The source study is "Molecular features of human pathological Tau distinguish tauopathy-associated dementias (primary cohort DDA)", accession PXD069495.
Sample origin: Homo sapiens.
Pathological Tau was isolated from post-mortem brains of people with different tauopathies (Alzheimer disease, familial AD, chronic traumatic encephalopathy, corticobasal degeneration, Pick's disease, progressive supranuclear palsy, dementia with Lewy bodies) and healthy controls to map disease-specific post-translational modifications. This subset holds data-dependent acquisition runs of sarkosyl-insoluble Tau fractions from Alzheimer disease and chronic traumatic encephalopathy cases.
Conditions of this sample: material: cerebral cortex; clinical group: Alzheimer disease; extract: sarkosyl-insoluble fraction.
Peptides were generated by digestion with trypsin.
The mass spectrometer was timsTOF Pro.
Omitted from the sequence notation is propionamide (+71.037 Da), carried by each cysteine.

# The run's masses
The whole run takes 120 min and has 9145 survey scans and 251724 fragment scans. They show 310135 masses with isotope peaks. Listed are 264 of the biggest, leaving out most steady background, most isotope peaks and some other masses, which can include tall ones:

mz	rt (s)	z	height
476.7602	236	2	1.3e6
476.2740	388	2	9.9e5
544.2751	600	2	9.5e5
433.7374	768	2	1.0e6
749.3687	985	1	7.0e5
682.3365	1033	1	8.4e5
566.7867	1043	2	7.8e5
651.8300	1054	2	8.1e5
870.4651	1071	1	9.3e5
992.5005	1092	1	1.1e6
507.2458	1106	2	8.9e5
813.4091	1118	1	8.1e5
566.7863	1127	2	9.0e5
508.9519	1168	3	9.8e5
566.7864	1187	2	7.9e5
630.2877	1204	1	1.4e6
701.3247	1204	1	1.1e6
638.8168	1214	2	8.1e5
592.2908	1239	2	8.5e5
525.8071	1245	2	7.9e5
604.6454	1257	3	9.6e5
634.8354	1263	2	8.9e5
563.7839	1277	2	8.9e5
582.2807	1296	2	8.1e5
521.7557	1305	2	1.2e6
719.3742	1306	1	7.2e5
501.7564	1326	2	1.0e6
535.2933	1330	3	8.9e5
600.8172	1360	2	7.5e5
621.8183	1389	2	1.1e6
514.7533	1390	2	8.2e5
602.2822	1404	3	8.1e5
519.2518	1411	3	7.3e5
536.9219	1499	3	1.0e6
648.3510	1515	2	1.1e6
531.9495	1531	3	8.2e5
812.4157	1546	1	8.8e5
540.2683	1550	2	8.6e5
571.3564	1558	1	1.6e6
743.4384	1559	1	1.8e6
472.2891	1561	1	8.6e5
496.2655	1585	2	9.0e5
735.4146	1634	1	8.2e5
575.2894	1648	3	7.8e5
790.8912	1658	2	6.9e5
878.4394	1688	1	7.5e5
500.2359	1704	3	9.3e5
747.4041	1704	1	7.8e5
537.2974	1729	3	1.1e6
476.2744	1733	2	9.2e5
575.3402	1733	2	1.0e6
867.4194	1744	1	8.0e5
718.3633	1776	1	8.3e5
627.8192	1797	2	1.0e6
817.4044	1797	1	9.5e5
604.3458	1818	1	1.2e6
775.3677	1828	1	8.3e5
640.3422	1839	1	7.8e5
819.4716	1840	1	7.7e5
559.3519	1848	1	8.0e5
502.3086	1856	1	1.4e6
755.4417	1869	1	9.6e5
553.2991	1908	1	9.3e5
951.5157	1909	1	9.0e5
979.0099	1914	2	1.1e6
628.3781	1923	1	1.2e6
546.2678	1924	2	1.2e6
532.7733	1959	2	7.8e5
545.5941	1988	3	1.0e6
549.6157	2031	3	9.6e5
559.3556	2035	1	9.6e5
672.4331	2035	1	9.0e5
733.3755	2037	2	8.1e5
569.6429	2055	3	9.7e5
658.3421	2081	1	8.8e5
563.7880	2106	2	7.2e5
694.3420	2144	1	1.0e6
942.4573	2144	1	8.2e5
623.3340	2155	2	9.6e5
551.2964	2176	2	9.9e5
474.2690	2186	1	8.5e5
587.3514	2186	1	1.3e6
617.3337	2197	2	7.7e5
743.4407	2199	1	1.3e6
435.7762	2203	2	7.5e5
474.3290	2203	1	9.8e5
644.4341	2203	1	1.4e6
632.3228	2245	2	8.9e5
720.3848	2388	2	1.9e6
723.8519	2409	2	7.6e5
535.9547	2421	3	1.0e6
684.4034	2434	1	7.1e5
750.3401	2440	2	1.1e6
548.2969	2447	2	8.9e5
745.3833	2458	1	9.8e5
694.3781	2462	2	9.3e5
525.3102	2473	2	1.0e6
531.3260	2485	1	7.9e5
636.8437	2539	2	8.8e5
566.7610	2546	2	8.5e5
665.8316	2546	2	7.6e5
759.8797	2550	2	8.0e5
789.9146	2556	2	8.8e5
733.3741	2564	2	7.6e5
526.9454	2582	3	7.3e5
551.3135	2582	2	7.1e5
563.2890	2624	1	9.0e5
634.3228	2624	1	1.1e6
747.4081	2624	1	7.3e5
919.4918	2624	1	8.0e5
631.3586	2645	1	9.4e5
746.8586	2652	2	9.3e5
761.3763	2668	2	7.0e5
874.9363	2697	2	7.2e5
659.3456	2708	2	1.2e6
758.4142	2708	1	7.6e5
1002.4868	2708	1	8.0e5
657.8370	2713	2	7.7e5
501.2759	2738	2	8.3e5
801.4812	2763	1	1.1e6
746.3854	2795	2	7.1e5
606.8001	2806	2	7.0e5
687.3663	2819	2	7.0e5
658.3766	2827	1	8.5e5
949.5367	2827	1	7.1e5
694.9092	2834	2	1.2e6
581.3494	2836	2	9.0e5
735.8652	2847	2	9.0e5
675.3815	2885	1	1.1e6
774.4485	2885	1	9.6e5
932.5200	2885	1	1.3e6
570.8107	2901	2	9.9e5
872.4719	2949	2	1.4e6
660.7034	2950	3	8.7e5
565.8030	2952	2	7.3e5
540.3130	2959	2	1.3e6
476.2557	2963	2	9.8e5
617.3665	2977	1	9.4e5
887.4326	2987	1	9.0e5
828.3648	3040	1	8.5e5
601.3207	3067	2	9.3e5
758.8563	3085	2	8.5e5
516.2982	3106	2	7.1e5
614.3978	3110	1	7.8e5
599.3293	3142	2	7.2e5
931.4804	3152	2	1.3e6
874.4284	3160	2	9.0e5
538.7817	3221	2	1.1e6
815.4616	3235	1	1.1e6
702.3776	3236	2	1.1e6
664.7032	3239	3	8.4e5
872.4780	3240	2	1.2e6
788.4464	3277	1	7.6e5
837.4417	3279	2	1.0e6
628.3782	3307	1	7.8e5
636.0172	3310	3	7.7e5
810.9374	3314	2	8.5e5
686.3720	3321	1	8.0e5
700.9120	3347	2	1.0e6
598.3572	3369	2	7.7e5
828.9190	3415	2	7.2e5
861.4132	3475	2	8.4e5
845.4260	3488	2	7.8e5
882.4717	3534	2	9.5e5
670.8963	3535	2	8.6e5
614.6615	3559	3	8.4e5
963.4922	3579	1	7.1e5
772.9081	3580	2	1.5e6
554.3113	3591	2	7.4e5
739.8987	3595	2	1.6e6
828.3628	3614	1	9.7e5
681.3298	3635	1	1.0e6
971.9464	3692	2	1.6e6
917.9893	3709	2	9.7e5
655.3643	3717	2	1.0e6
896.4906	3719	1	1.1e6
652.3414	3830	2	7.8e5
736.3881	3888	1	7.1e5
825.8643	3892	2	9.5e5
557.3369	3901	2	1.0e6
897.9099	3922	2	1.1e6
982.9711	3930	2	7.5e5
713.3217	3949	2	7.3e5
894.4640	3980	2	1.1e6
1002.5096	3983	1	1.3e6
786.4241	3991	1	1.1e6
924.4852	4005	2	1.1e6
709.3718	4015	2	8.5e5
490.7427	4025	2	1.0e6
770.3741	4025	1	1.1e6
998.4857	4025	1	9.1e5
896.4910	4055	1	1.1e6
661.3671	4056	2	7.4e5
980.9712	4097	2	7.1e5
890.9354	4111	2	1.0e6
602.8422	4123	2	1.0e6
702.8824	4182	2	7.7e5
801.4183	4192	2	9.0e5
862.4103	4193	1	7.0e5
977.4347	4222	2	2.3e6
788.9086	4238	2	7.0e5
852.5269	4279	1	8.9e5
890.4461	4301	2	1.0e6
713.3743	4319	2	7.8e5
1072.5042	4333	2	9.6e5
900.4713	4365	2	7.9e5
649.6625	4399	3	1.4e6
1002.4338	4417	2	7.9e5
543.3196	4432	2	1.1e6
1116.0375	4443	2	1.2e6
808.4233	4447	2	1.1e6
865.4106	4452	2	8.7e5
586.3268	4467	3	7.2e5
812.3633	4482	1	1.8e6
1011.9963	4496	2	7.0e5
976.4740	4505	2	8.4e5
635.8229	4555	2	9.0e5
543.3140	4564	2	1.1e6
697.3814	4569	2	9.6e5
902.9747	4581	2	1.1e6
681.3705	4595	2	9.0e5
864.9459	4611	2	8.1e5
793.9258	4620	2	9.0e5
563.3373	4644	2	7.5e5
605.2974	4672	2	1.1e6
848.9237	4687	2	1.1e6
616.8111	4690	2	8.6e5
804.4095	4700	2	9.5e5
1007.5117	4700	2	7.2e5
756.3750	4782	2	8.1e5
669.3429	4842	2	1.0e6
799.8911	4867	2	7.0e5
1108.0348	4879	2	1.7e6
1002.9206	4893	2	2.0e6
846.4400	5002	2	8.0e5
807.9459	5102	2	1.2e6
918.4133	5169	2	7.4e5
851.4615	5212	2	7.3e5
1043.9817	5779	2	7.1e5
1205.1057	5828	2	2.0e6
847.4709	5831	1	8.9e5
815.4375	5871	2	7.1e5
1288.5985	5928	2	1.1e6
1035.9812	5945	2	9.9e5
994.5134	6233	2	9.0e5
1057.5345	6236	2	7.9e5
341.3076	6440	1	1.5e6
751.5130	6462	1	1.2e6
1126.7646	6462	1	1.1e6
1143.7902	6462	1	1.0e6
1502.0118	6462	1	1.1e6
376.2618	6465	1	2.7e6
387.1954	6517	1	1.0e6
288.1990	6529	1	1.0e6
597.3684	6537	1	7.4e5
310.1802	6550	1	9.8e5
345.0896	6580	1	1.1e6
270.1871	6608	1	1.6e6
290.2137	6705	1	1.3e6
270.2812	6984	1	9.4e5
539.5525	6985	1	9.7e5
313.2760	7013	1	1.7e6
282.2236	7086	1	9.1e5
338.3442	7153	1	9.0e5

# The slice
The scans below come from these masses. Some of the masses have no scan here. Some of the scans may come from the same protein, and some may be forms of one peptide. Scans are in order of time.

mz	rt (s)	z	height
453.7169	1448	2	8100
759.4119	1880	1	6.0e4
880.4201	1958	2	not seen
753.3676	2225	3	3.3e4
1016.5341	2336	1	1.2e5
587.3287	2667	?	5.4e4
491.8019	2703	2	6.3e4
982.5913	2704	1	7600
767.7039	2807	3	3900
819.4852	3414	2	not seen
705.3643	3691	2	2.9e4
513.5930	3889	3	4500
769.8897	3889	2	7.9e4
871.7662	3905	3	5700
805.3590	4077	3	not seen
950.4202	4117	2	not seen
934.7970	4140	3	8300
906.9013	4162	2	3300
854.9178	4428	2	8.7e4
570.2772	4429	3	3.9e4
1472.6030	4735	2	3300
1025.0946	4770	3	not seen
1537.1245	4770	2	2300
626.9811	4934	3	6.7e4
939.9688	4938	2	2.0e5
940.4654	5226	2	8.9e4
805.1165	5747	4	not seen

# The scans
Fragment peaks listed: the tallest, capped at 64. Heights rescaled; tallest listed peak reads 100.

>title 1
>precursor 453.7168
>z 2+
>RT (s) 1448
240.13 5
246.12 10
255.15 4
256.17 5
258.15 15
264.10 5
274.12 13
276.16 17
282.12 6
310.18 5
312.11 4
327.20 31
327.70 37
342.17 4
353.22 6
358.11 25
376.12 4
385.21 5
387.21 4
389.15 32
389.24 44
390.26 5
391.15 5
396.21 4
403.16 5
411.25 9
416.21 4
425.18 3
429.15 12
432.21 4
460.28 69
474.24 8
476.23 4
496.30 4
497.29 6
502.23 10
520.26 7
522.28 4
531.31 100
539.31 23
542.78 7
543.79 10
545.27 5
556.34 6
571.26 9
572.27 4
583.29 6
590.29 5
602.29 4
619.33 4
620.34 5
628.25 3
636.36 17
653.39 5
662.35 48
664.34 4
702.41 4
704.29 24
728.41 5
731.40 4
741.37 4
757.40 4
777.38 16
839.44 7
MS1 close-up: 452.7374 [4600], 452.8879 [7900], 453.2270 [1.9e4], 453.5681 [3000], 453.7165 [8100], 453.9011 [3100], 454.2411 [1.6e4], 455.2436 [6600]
Proposed peptide: EDMAALEK - 99%
Interpreted peaks: 256.17 internal AAL; 258.15 y2-H2O; 274.12 internal MAA; 276.16 y2; 358.11 b3-H2O; 376.12 b3; 385.21 internal AALE; 389.15 internal DMAA; 389.24 y3; 429.15 b4-H2O; 460.28 y4; 531.31 y5; 662.35 y6; 777.38 y7

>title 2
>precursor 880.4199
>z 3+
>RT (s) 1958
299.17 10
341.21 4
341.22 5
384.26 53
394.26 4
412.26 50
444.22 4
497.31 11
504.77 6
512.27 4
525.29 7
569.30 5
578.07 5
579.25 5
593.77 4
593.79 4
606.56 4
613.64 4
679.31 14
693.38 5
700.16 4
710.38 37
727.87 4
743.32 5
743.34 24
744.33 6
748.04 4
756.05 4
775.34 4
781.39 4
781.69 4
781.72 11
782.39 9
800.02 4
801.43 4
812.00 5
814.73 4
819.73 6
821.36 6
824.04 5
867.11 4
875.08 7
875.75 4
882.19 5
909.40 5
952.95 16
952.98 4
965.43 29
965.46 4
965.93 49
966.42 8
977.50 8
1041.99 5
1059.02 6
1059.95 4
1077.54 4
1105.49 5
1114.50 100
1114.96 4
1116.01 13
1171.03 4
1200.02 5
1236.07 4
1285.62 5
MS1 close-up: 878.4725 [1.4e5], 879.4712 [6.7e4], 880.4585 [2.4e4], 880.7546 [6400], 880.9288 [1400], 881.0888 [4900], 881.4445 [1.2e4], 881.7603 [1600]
Proposed peptide: GLAGLP(ox)GQP(ox)GPP(ox)GHP(ox)GPP(ox)GEP(ox)GTDGAAGK - 30%
Interpreted peaks: 299.17 b4; 384.26 a5; 412.26 b5; 710.38 b8; 775.34 y17 2+; 965.43 y21 2+; 965.93 y21 2+ isotope; 977.50 b11; 1105.49 y24-H2O 2+; 1114.50 y24 2+; 1171.03 y25 2+

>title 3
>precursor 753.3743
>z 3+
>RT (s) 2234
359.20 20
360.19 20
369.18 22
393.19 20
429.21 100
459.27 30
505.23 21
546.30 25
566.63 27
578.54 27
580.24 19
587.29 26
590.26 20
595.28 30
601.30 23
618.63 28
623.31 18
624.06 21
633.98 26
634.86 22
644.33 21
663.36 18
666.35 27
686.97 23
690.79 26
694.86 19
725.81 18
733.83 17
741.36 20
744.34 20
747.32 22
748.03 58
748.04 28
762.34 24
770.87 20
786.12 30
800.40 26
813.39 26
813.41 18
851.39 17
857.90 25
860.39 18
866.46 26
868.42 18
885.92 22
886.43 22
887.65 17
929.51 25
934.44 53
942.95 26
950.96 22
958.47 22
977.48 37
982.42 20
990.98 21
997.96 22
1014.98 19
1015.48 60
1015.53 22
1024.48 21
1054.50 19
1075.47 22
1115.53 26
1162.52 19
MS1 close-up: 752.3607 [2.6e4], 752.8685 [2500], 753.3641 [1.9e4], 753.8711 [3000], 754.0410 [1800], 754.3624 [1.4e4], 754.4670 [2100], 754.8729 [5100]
Proposed peptide: TKEQFGQDGPITVHCSAGVGR - 90%
Interpreted peaks: 359.20 b3; 429.21 y8 2+; 459.27 y5; 546.30 y6; 601.30 b11 2+; 633.98 y18 3+; 886.43 y17 2+; 934.44 b8; 1014.98 y19 2+

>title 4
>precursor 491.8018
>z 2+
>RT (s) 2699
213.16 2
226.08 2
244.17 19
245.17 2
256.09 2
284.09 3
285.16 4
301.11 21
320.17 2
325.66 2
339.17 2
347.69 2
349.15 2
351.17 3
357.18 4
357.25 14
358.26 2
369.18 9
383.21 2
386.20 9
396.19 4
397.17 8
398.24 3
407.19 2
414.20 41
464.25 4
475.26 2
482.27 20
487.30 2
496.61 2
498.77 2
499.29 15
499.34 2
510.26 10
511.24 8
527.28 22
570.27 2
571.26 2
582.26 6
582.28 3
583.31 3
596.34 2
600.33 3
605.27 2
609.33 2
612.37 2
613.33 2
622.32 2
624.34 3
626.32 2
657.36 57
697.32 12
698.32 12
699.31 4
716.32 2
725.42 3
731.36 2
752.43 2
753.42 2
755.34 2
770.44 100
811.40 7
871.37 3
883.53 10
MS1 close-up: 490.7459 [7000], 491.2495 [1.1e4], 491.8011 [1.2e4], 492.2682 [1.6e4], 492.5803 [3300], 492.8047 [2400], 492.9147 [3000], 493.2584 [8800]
Proposed peptide: VILGNELPK - 99%
Interpreted peaks: 213.16 b2; 244.17 y2; 285.16 internal LGN; 301.11 internal GNE; 339.17 internal NEL-H2O; 357.18 internal NEL; 357.25 y3; 398.24 internal ILGN; 414.20 internal LGNE; 583.31 y5-NH3; 600.33 y5; 609.33 b6-NH3; 657.36 y6; 752.43 y7-H2O; 753.42 y7-NH3; 770.44 y7; 883.53 y8

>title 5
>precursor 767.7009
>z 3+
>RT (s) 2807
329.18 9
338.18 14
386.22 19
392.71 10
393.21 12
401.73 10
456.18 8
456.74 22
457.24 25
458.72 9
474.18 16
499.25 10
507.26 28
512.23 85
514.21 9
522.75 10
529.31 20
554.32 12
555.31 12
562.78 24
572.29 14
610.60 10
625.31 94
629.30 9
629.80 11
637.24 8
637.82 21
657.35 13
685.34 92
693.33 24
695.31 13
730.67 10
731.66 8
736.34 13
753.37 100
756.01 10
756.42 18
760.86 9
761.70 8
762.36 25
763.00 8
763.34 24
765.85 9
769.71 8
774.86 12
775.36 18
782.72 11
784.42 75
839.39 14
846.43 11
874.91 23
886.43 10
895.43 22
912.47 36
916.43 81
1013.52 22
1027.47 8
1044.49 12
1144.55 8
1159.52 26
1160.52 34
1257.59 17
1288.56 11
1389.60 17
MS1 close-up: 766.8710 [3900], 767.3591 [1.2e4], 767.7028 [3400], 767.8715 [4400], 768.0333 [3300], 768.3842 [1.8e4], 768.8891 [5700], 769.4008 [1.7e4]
Proposed peptide: TQRPAMVQTEDQYQLCYR - 99%
Interpreted peaks: 329.18 internal VQT; 338.18 y2; 386.22 b3; 392.71 b7 2+; 456.74 b8 2+; 457.24 b8 2+ isotope; 458.72 y6 2+; 474.18 internal QTED; 507.26 b9 2+; 512.23 y3; 522.75 y7 2+; 562.78 b10-H2O 2+; 625.31 y4; 629.30 b11 2+; 629.80 b11 2+ isotope; 657.35 a6; 685.34 b6; 693.33 b12 2+; 695.31 y10 2+; 736.34 y5-NH3; 753.37 y5; 756.42 a7; 761.70 parent-H2O 3+; 765.85 b13-H2O 2+; 774.86 b13 2+; 775.36 b13 2+ isotope; 784.42 b7; 886.43 b15-H2O 2+; 895.43 b15 2+; 912.47 b8; 916.43 y6; 1013.52 b9; 1027.47 y7-NH3; 1044.49 y7; 1159.52 y8; 1160.52 y8 isotope; 1257.59 b11; 1288.56 y9; 1389.60 y10

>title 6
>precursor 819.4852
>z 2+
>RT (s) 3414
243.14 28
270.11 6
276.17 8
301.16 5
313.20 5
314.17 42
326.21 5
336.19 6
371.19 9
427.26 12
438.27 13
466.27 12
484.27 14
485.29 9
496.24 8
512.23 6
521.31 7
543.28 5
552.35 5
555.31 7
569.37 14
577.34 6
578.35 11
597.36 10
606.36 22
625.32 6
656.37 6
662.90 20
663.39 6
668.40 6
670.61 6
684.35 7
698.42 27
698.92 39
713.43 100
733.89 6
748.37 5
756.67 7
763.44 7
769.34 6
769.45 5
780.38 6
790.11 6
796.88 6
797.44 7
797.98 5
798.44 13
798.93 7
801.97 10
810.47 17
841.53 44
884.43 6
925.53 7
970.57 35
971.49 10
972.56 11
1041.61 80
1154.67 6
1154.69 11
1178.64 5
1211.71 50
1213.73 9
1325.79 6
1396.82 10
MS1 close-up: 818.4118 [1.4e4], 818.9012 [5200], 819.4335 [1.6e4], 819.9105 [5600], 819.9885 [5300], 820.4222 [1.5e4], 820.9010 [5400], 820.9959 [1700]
Proposed peptide: EALLQELQLIIAQR - 90%
Interpreted peaks: 314.17 b3; 371.19 internal LQE; 427.26 b4; 555.31 b5; 597.36 y10-H2O 2+; 606.36 y10 2+; 662.90 y11 2+; 684.35 b6; 769.45 a7; 797.44 b7; 810.47 parent-H2O 2+; 841.53 y7; 1211.71 y10

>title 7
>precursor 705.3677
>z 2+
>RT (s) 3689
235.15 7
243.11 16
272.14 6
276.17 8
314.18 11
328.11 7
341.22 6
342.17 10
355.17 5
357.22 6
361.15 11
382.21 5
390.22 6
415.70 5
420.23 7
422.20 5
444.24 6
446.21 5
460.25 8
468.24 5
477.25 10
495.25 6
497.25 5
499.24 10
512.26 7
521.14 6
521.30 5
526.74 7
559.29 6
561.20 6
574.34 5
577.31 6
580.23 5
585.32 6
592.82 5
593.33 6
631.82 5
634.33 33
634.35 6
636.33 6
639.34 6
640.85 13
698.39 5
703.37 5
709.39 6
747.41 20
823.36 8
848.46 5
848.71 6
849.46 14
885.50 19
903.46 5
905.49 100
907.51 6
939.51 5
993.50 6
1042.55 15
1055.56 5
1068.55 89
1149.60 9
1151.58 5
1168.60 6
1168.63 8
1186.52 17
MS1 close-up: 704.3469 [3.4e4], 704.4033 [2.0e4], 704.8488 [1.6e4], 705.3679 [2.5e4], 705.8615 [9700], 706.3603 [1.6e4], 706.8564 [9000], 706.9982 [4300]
Proposed peptide: GGQVYGTLGGMLTR - 99%
Interpreted peaks: 243.11 b3; 276.17 y2; 314.18 a4; 342.17 b4; 444.24 y9-H2O 2+; 559.29 y5-H2O; 577.31 y5; 634.33 y6; 639.34 y12-H2O 2+; 747.41 y7; 848.46 y8; 905.49 y9; 1068.55 y10; 1149.60 y11-H2O

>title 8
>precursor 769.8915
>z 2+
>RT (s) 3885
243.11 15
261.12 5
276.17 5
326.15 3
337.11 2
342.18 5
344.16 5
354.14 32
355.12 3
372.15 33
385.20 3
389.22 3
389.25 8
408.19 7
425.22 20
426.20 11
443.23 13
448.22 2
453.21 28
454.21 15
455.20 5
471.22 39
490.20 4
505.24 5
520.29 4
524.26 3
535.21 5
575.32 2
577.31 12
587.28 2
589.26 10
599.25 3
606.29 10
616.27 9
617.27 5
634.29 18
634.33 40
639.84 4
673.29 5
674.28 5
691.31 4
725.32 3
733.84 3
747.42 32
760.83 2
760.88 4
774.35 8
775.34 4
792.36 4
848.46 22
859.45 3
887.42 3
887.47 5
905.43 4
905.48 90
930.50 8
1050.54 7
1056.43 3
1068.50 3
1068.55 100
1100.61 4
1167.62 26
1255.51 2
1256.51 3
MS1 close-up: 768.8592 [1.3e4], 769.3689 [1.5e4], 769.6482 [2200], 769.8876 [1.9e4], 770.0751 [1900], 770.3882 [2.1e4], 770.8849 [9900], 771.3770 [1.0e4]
Compared with scan 7, this peptide measures about 129.05 Da heavier. The peaks in common include that scan's y2, y5, y6, y7, y8, y9 and y10. Moved by the same mass: scan 7's b3 to 372.15 (b4 here), b4 to 471.22 (b5 here).
Proposed peptide: EGGQVYGTLGGMLTR - 99%
Interpreted peaks: 243.11 internal GGQ; 276.17 y2; 344.16 a4; 354.14 b4-H2O; 355.12 b4-NH3; 372.15 b4; 389.25 y3; 443.23 a5; 448.22 internal GQVY; 453.21 b5-H2O; 471.22 b5; 520.29 y4; 575.32 y11-H2O 2+; 577.31 y5; 606.29 a6; 616.27 b6-H2O; 617.27 b6-NH3; 634.29 b6; 634.33 y6; 673.29 b7-H2O; 674.28 b7-NH3; 691.31 b7; 747.42 y7; 760.88 parent-H2O 2+; 774.35 b8-H2O; 775.34 b8-NH3; 792.36 b8; 848.46 y8; 887.42 b9-H2O; 887.47 y9-H2O; 905.43 b9; 905.48 y9; 1050.54 y10-H2O; 1068.55 y10; 1167.62 y11

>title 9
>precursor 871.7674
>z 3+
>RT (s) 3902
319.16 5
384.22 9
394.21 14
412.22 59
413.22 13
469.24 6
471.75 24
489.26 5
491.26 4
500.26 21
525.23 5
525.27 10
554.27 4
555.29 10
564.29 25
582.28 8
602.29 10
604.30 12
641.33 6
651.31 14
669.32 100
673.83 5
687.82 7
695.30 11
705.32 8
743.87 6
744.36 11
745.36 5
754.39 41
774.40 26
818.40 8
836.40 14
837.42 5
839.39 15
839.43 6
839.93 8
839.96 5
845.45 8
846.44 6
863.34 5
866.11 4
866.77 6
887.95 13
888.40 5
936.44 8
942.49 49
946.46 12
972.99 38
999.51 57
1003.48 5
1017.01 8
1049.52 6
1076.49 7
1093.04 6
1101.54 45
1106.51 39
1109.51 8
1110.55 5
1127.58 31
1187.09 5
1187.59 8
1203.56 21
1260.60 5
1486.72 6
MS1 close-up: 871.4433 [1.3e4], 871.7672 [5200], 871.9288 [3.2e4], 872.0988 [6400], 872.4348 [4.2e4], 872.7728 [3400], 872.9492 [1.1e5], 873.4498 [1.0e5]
Proposed peptide: GPSGLP(ox)GSP(ox)GPP(ox)GPP(ox)GIQGPAGLDGLDGK - 70%
Interpreted peaks: 319.16 y3; 384.22 a5; 394.21 b5-H2O; 412.22 b5; 469.24 internal P(ox)GIQG; 471.75 y10 2+; 489.26 y5; 491.26 y11-H2O 2+; 500.26 y11 2+; 525.23 internal P(ox)GSP(ox)GP; 525.27 b6; 555.29 y12-H2O 2+; 564.29 y12 2+; 582.28 b7; 604.30 y6; 641.33 a8; 651.31 b8-H2O; 669.32 b8; 754.39 y16 2+; 774.40 y8; 839.39 b10; 839.43 y18 2+; 839.93 y18 2+ isotope; 845.45 y9; 887.95 y19 2+; 936.44 b11; 942.49 y10; 972.99 y21 2+; 999.51 y11; 1093.04 y24-NH3 2+; 1101.54 y24 2+; 1106.51 b13; 1110.55 y12-NH3; 1127.58 y12; 1203.56 b14; 1486.72 b17

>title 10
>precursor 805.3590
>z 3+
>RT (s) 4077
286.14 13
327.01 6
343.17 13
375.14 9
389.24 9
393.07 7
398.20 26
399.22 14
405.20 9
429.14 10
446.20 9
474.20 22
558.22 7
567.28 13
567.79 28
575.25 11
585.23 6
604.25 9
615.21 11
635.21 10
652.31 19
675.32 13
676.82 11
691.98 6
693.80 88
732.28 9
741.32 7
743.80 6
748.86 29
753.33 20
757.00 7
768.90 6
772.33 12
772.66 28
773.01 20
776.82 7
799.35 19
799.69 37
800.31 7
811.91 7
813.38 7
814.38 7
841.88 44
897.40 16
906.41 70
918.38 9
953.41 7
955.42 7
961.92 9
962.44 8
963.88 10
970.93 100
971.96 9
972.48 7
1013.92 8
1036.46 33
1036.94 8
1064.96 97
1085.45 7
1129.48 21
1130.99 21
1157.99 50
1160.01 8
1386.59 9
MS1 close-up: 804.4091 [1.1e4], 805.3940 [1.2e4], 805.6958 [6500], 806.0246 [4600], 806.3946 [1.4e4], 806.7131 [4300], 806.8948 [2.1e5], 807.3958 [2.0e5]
Proposed peptide: VGEGMEEGEFSEAREDMAALEK - 99%
Interpreted peaks: 286.14 b3; 343.17 b4; 389.24 y3; 446.20 a5; 474.20 b5; 567.28 y10 2+; 585.23 b6-H2O; 675.32 y12 2+; 732.28 b7; 748.86 y13 2+; 753.33 y20 3+; 772.33 y21 3+; 772.66 y21 3+ isotope; 799.35 parent-H2O 3+; 799.69 parent-NH3 3+; 813.38 y14 2+; 841.88 y15 2+; 897.40 y16-H2O 2+; 906.41 y8; 961.92 y17-H2O 2+; 962.44 y17-NH3 2+; 970.93 y17 2+; 1036.46 y18 2+; 1064.96 y19 2+; 1129.48 y20 2+; 1157.99 y21 2+

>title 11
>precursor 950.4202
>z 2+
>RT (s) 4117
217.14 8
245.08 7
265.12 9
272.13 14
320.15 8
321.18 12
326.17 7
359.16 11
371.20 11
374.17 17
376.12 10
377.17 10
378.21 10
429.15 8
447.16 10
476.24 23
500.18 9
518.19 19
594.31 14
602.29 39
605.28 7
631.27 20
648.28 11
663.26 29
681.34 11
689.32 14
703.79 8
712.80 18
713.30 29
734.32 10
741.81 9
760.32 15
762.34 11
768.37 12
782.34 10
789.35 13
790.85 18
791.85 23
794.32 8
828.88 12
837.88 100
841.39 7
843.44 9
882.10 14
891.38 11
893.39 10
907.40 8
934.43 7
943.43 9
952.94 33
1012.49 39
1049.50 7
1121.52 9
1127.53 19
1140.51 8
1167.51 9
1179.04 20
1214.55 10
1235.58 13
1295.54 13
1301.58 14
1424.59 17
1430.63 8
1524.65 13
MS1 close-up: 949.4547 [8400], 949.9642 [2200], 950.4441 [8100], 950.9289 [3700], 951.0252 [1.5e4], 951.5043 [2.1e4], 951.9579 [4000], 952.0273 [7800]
Proposed peptide: EDMAALEKDYEEVGVDS - 99%
Interpreted peaks: 245.08 b2; 272.13 internal GVD; 320.15 y3; 359.16 y4-H2O; 376.12 b3; 377.17 y4; 429.15 b4-H2O; 447.16 b4; 476.24 y5; 500.18 b5-H2O; 518.19 b5; 605.28 y6; 631.27 b6; 648.28 b11 2+; 703.79 b12-H2O 2+; 712.80 b12 2+; 713.30 b12 2+ isotope; 734.32 y7; 760.32 b7; 762.34 b13 2+; 782.34 b14-NH3 2+; 790.85 b14 2+; 1140.51 y10; 1295.54 b11; 1424.59 b12

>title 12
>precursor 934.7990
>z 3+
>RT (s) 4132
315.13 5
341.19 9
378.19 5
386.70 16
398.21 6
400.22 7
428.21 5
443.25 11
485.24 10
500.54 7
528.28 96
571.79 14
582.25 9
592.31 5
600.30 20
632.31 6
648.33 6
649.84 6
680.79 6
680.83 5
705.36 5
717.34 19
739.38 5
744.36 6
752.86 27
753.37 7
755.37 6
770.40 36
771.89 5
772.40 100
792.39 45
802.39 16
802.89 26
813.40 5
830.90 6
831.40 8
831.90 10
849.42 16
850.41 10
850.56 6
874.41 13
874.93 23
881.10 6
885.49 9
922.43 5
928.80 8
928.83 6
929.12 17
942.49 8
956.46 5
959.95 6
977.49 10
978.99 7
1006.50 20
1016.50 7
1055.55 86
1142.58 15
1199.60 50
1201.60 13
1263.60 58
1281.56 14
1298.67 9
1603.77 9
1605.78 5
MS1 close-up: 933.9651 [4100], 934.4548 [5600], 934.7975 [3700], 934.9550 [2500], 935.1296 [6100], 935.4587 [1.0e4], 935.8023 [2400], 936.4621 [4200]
Proposed peptide: GSP(ox)GPP(ox)GPIGPP(ox)GFP(ox)GAVGSP(ox)GLP(ox)GLQGER - 35%
Interpreted peaks: 315.13 b4; 341.19 internal P(ox)GAV; 378.19 y7-NH3 2+; 386.70 y7 2+; 428.21 internal LQGE; 443.25 y8 2+; 485.24 internal P(ox)GAVGS; 528.28 y10 2+; 571.79 y11 2+; 582.25 b7; 600.30 y12 2+; 649.84 y13 2+; 705.36 y15-NH3 2+; 755.37 y7-NH3; 770.40 y16 2+; 772.40 y7; 792.39 b9; 831.40 b10-H2O; 849.42 b10; 885.49 y8; 928.80 parent-H2O 3+; 929.12 parent-NH3 3+; 942.49 y9; 977.49 y20 2+; 1055.55 y10; 1142.58 y11; 1199.60 y12; 1263.60 b14; 1298.67 y13; 1603.77 b18

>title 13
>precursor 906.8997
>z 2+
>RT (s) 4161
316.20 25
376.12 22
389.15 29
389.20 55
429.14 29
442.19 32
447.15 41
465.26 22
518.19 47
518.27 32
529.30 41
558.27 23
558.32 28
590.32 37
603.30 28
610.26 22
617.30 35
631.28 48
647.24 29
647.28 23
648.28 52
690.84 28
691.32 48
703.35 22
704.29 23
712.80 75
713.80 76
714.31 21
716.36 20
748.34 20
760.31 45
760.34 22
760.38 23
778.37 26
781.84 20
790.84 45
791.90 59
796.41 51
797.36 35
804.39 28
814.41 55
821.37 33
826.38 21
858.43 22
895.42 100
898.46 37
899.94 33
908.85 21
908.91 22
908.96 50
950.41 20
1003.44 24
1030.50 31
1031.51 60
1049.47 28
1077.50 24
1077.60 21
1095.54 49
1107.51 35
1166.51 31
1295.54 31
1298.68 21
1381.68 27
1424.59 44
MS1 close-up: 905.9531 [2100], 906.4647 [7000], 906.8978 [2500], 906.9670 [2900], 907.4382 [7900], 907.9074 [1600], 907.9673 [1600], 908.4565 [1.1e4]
Against scan 11, this peptide measures about 87.04 Da lighter. Shared peaks include that scan's b5, b6, b7, b11, b11 2+, b12, b12 2+ and b14 2+. Shifted by that mass: that scan's y5 to 389.20 (y4 here), y7 to 647.28 (y6 here).
Proposed peptide: EDMAALEKDYEEVGVD - 98%
Interpreted peaks: 376.12 b3; 389.15 internal DMAA; 389.20 y4; 429.14 b4-H2O; 447.15 b4; 518.19 b5; 631.28 b6; 647.28 y6; 648.28 b11 2+; 704.29 b12-NH3 2+; 712.80 b12 2+; 760.31 b7; 781.84 b14-H2O 2+; 790.84 b14 2+; 1003.44 b9; 1166.51 b10; 1295.54 b11; 1424.59 b12

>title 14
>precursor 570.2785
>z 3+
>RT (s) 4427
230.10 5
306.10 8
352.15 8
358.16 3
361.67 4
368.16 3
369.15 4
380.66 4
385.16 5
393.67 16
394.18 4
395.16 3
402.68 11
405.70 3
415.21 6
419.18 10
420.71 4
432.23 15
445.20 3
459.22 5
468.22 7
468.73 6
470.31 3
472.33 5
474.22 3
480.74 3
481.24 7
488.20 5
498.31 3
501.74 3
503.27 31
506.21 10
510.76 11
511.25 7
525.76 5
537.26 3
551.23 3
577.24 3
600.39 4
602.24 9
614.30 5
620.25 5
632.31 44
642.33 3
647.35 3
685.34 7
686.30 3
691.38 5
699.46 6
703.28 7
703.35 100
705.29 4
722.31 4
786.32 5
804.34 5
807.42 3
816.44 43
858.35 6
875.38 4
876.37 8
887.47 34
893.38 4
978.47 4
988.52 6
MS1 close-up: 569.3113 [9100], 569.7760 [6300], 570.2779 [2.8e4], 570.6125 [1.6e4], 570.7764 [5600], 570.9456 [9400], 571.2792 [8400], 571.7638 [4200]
Proposed peptide: CMLSNTTAIAEAWAR - 99%
Interpreted peaks: 306.10 b2; 415.21 y3-NH3; 419.18 b3; 432.23 y3; 488.20 b4-H2O; 503.27 y4; 506.21 b4; 602.24 b5-H2O; 614.30 y5-H2O; 620.25 b5; 632.31 y5; 685.34 y6-H2O; 703.28 b6-H2O; 703.35 y6; 804.34 b7-H2O; 816.44 y7; 875.38 b8-H2O; 876.37 b8-NH3; 887.47 y8; 893.38 b8; 988.52 y9

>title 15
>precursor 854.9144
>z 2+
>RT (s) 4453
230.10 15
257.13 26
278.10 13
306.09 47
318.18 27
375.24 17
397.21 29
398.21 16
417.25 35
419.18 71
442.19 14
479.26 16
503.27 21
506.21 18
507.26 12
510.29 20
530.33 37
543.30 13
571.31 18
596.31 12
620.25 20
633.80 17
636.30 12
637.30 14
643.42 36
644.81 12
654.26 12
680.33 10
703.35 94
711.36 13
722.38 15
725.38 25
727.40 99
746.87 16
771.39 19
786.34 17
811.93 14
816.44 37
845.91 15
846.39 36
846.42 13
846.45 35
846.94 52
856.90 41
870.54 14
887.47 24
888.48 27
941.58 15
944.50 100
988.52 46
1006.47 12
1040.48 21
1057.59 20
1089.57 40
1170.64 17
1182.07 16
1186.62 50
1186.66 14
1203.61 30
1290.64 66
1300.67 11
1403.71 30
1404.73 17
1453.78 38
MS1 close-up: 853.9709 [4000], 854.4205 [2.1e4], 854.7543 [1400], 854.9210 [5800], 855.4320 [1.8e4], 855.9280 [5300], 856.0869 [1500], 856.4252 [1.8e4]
Same neutral mass as scan 14, at another charge and at about the same time. The peaks in common include scan 14's b3, b4, b5, y4, y6, y7, y8 and y9.
Proposed peptide: CMLSNTTAIAEAWAR - 99%
Interpreted peaks: 278.10 a2; 306.09 b2; 419.18 b3; 503.27 y4; 506.21 b4; 620.25 b5; 637.30 y12-NH3 2+; 703.35 y6; 816.44 y7; 845.91 parent-H2O 2+; 846.39 parent-NH3 2+; 887.47 y8; 888.48 y8 isotope; 988.52 y9; 1006.47 b9; 1089.57 y10; 1203.61 y11; 1290.64 y12; 1403.71 y13

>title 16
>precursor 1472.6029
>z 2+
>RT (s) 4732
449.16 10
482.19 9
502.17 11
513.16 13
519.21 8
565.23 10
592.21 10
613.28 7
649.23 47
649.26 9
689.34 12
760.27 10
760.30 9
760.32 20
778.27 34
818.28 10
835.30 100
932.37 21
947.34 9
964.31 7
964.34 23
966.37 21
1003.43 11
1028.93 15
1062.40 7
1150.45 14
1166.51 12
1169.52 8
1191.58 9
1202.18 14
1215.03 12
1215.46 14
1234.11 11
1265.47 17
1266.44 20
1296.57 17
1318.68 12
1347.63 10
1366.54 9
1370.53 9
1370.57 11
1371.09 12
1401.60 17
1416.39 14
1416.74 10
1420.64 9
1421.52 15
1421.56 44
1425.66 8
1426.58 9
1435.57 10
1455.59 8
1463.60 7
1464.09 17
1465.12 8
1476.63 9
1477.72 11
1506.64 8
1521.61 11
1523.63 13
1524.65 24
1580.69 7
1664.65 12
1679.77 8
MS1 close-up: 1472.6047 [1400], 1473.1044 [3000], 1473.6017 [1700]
Against scan 13, this peptide measures about 1131.41 Da heavier. Recurring here: that scan's b7, b9 and b10.
Proposed peptide: EDMAALEKDYEEVGVDSVEGEGEEEGE - 99%
Interpreted peaks: 592.21 y5; 613.28 b6-H2O; 649.23 y6; 760.27 y7-H2O; 760.32 b7; 778.27 y7; 835.30 y8; 964.34 y9; 1003.43 b9; 1150.45 y11; 1166.51 b10; 1265.47 y12; 1370.57 b25 2+; 1421.56 y14; 1463.60 parent-H2O 2+; 1464.09 parent-NH3 2+; 1506.64 b13-NH3; 1523.63 b13; 1580.69 b14; 1679.77 b15

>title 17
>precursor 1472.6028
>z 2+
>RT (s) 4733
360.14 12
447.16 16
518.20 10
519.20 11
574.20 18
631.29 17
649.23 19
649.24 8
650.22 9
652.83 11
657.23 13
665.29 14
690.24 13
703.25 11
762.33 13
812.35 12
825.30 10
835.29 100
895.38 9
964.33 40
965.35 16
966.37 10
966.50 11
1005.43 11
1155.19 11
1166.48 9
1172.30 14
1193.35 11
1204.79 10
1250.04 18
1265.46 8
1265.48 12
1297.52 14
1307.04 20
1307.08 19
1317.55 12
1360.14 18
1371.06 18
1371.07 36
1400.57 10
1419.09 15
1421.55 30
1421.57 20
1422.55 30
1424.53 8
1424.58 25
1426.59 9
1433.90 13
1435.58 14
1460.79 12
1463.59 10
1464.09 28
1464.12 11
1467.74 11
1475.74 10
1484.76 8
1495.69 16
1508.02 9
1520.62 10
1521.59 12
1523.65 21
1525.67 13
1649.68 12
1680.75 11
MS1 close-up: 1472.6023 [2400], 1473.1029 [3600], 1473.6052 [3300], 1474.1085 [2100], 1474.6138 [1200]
The same precursor as scan 16 and at about the same time. The peaks in common include that scan's b10, b13, y6, y8, y9, y12 and y14.
Proposed peptide: EDMAALEKDYEEVGVDSVEGEGEEEGE - 90%
Interpreted peaks: 447.16 b4; 518.20 b5; 574.20 y5-H2O; 649.23 y6; 762.33 b13 2+; 835.29 y8; 964.33 y9; 1166.48 b10; 1265.46 y12; 1297.52 b24-NH3 2+; 1421.55 y14; 1422.55 y14 isotope; 1424.58 b12; 1463.59 parent-H2O 2+; 1464.09 parent-NH3 2+; 1520.62 y15; 1523.65 b13; 1649.68 y16

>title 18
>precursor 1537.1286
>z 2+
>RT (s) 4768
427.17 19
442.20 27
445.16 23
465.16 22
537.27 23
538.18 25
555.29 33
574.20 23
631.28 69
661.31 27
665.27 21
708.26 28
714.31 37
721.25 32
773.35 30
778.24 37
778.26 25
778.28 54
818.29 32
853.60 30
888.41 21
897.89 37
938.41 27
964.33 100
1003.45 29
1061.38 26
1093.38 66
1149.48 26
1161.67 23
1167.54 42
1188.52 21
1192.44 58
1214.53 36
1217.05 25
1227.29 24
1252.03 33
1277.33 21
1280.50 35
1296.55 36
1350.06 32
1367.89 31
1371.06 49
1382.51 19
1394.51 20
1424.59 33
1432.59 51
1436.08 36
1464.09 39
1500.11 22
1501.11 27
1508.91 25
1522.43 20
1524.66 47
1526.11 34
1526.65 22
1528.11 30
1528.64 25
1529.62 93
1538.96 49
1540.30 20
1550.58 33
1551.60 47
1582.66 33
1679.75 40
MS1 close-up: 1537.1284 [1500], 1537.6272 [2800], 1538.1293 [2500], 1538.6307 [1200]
Relative to scan 16, this peptide measures about 129.05 Da heavier. Shared peaks include that scan's b9 and b15. Moved by the same mass: that scan's y5 to 721.25 (y6 here), y6 to 778.28 (y7 here), y8 to 964.33 (y9 here), y9 to 1093.38 (y10 here), y12 to 1394.51 (y13 here).
Proposed peptide: EDMAALEKDYEEVGVDSVEGEGEEEGEE - 90%
Interpreted peaks: 445.16 y4-H2O; 574.20 y5-H2O; 631.28 b6; 721.25 y6; 778.28 y7; 888.41 b8; 897.89 b16 2+; 964.33 y9; 1003.45 b9; 1093.38 y10; 1149.48 b10-NH3; 1192.44 y11; 1394.51 y13; 1424.59 b12; 1464.09 y27-NH3 2+; 1528.11 parent-H2O 2+; 1528.64 parent-NH3 2+; 1550.58 y15; 1679.75 b15

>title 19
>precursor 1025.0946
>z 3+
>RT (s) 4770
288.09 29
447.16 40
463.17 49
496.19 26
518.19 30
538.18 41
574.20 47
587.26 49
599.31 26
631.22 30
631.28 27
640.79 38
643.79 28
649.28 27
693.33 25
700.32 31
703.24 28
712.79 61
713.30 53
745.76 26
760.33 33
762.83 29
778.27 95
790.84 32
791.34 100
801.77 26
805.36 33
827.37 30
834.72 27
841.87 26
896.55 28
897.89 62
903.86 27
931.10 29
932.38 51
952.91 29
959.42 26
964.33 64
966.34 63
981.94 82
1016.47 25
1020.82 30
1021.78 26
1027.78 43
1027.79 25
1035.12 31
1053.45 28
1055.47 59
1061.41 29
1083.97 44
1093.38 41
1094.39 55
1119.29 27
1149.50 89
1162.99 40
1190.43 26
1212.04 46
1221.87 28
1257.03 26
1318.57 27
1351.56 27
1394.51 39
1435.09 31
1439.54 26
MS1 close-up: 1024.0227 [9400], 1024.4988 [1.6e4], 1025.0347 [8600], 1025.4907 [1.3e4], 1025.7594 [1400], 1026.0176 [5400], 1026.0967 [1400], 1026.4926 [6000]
Same neutral mass as scan 18, in a different charge state and at about the same time. Shared peaks include that scan's b6, b16 2+, y7, y9, y10 and y13.
Proposed peptide: EDMAALEKDYEEVGVDSVEGEGEEEGEE - 90%
Interpreted peaks: 447.16 b4; 463.17 y4; 518.19 b5; 574.20 y5-H2O; 631.28 b6; 703.24 y6-H2O; 712.79 b12 2+; 760.33 b7; 778.27 y7; 790.84 b14 2+; 897.89 b16 2+; 964.33 y9; 981.94 b18-H2O 2+; 1055.47 b19 2+; 1083.97 b20 2+; 1093.38 y10; 1149.50 b10-NH3; 1394.51 y13

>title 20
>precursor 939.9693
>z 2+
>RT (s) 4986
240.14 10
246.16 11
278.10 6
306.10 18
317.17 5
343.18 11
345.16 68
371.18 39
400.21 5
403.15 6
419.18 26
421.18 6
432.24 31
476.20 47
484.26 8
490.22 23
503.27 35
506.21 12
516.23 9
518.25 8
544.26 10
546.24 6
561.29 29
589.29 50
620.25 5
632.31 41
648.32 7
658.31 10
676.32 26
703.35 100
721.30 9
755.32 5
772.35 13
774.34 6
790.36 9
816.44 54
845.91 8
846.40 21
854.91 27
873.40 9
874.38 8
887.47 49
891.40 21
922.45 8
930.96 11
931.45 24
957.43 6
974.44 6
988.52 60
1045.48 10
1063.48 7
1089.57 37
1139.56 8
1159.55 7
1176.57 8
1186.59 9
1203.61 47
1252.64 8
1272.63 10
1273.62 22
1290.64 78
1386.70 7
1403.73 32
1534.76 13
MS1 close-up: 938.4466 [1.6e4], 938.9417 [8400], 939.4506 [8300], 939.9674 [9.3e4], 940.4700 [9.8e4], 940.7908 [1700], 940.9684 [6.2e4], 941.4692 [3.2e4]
Against scan 15, the neutral mass is about 170.11 Da heavier. Recurring here: that scan's y6, y7, y8, y9, y10, y11, y12 and y13. Moved by the same mass: that scan's b2 to 476.20 (b4 here), b3 to 589.29 (b5 here), b4 to 676.32 (b6 here), b5 to 790.36 (b7 here), b9 to 1176.57 (b11 here).
Proposed peptide: AVCMLSNTTAIAEAWAR - 99%
Interpreted peaks: 246.16 y2; 278.10 internal CM-CO; 306.10 internal CM; 317.17 a3; 345.16 b3; 419.18 internal CML; 432.24 y3; 476.20 b4; 503.27 y4; 506.21 internal CMLS; 561.29 a5; 589.29 b5; 632.31 y5; 648.32 a6; 658.31 b6-H2O; 676.32 b6; 703.35 y6; 772.35 b7-H2O; 790.36 b7; 816.44 y7; 845.91 y15-H2O 2+; 846.40 y15-NH3 2+; 854.91 y15 2+; 873.40 b8-H2O; 874.38 b8-NH3; 887.47 y8; 891.40 b8; 930.96 parent-H2O 2+; 931.45 parent-NH3 2+; 974.44 b9-H2O; 988.52 y9; 1045.48 b10-H2O; 1063.48 b10; 1089.57 y10; 1159.55 b11-NH3; 1176.57 b11; 1186.59 y11-NH3; 1203.61 y11; 1272.63 y12-H2O; 1273.62 y12-NH3; 1290.64 y12; 1386.70 y13-NH3; 1403.73 y13; 1534.76 y14

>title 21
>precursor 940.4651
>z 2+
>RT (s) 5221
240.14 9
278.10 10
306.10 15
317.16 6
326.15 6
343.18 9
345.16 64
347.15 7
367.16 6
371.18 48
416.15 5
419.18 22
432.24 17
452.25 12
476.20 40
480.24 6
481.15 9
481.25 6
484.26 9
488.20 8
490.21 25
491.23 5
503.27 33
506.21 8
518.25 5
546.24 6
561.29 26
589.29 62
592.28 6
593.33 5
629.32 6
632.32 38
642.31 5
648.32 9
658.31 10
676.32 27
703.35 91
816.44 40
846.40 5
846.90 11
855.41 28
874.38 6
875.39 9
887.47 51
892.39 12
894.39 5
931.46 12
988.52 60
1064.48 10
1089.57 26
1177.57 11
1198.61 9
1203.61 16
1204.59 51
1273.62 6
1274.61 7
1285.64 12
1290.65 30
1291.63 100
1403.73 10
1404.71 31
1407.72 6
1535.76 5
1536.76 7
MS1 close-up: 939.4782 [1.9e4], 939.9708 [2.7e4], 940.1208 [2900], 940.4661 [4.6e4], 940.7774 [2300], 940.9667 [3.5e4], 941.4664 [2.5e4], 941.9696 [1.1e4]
Compared with scan 20, this peptide measures about 0.99 Da heavier. Shared peaks include that scan's y3, y4, y5, y6, y7, y8, y9 and y10. Shifted by that mass: that scan's b8 to 892.39, b10 to 1064.48, b11 to 1177.57, y11 to 1204.59, y12 to 1291.63.
Proposed peptide: AVCMLSN(deam)TTAIAEAWAR - 99%
Interpreted peaks: 278.10 internal CM-CO; 306.10 internal CM; 317.16 a3; 345.16 b3; 419.18 internal CML; 432.24 y3; 476.20 b4; 503.27 y4; 506.21 internal CMLS; 518.25 internal VCML; 561.29 a5; 589.29 b5; 632.32 y5; 648.32 a6; 658.31 b6-H2O; 676.32 b6; 703.35 y6; 816.44 y7; 846.40 y15-H2O 2+; 846.90 y15-NH3 2+; 855.41 y15 2+; 874.38 b8-H2O; 887.47 y8; 892.39 b8; 931.46 parent-H2O 2+; 988.52 y9; 1064.48 b10; 1089.57 y10; 1177.57 b11; 1204.59 y11; 1273.62 y12-H2O; 1274.61 y12-NH3; 1291.63 y12; 1404.71 y13; 1535.76 y14; 1536.76 y14 isotope

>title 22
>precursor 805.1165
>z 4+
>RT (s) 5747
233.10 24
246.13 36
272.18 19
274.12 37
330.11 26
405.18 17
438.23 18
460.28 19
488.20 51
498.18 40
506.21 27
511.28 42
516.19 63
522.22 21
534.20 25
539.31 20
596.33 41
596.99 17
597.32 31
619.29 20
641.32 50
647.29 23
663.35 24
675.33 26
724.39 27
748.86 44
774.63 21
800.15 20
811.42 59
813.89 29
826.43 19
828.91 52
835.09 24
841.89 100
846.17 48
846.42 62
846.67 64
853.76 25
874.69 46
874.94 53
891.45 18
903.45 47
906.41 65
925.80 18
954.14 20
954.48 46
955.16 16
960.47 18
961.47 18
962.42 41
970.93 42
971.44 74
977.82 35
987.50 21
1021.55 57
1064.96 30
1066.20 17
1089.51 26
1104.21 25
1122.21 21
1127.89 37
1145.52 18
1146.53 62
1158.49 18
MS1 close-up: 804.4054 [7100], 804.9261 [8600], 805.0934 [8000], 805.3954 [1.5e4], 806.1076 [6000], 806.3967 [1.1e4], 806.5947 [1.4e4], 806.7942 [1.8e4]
Compared with scan 10, this peptide measures about 803.38 Da heavier. Recurring here: that scan's y8, y12 2+, y13 2+, y15 2+, y17 2+ and y19 2+. Shifted by that mass: that scan's b3 to 1089.51 (b9 here), b4 to 1146.53 (b10 here).
Proposed peptide: AFVHWYVGEGMEEGEFSEAREDMAALEK - 90%
Interpreted peaks: 460.28 y4; 641.32 b5; 675.33 y12 2+; 748.86 y13 2+; 841.89 y15 2+; 903.45 b7; 906.41 y8; 960.47 b8; 962.42 y17-NH3 2+; 970.93 y17 2+; 971.44 y17 2+ isotope; 1064.96 y19 2+; 1089.51 b9; 1146.53 b10

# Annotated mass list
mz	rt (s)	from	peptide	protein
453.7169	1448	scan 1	EDMAALEK	TUBA1B (or a close relative)
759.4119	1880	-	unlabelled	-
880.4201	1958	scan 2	GLAGLP(ox)GQP(ox)GPP(ox)GHP(ox)GPP(ox)GEP(ox)GTDGAAGK (only a guess)	COL16A1, if the peptide is right
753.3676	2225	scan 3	TKEQFGQDGPITVHCSAGVGR	PTPRF
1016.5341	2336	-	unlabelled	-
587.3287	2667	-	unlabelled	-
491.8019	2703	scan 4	VILGNELPK	PSMB9
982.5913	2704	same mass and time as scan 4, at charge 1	VILGNELPK	PSMB9
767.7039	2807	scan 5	TQRPAMVQTEDQYQLCYR	PTPRF
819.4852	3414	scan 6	EALLQELQLIIAQR	WWC3
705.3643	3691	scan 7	GGQVYGTLGGMLTR	PSMB9
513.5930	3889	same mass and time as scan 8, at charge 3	EGGQVYGTLGGMLTR	PSMB9
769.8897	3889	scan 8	EGGQVYGTLGGMLTR	PSMB9
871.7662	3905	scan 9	GPSGLP(ox)GSP(ox)GPP(ox)GPP(ox)GIQGPAGLDGLDGK (uncertain)	COL16A1, if the peptide is right
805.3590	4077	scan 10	VGEGMEEGEFSEAREDMAALEK	TUBA1B (or a close relative)
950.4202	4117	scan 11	EDMAALEKDYEEVGVDS	TUBA1B (or a close relative)
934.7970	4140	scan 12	GSP(ox)GPP(ox)GPIGPP(ox)GFP(ox)GAVGSP(ox)GLP(ox)GLQGER (only a guess)	COL16A1, if the peptide is right
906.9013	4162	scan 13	EDMAALEKDYEEVGVD	TUBA1B (or a close relative)
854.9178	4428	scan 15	CMLSNTTAIAEAWAR	TUBA1B (or a close relative)
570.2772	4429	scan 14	CMLSNTTAIAEAWAR	TUBA1B (or a close relative)
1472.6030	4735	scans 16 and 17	EDMAALEKDYEEVGVDSVEGEGEEEGE	TUBA1B (or a close relative)
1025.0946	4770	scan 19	EDMAALEKDYEEVGVDSVEGEGEEEGEE	TUBA1B (or a close relative)
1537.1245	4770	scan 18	EDMAALEKDYEEVGVDSVEGEGEEEGEE	TUBA1B (or a close relative)
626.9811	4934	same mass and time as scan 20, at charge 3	AVCMLSNTTAIAEAWAR	TUBA1B (or a close relative)
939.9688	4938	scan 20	AVCMLSNTTAIAEAWAR	TUBA1B (or a close relative)
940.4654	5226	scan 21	AVCMLSN(deam)TTAIAEAWAR	TUBA1B (or a close relative)
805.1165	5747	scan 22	AFVHWYVGEGMEEGEFSEAREDMAALEK	TUBA1B (or a close relative)

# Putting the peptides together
- Scans 1, 10, 11, 13, 14, 15, 16, 17, 18, 19, 20, 21 and 22: 9 peptides of Tubulin alpha-1B chain (TUBA1B, P68363). These scans cover residues 374-390 and 403-450 of its 451 residues. Each could also come from a close relative.
- Scans 3 and 5: 2 peptides of Receptor-type tyrosine-protein phosphatase F (PTPRF, P10586). These scans cover residues 1825-1845 and 1876-1893 of its 1907 residues.
- Scans 4, 7 and 8: 3 peptides of Proteasome subunit beta type-9 (PSMB9, P28065). These scans cover residues 127-141 and 207-215 of its 219 residues.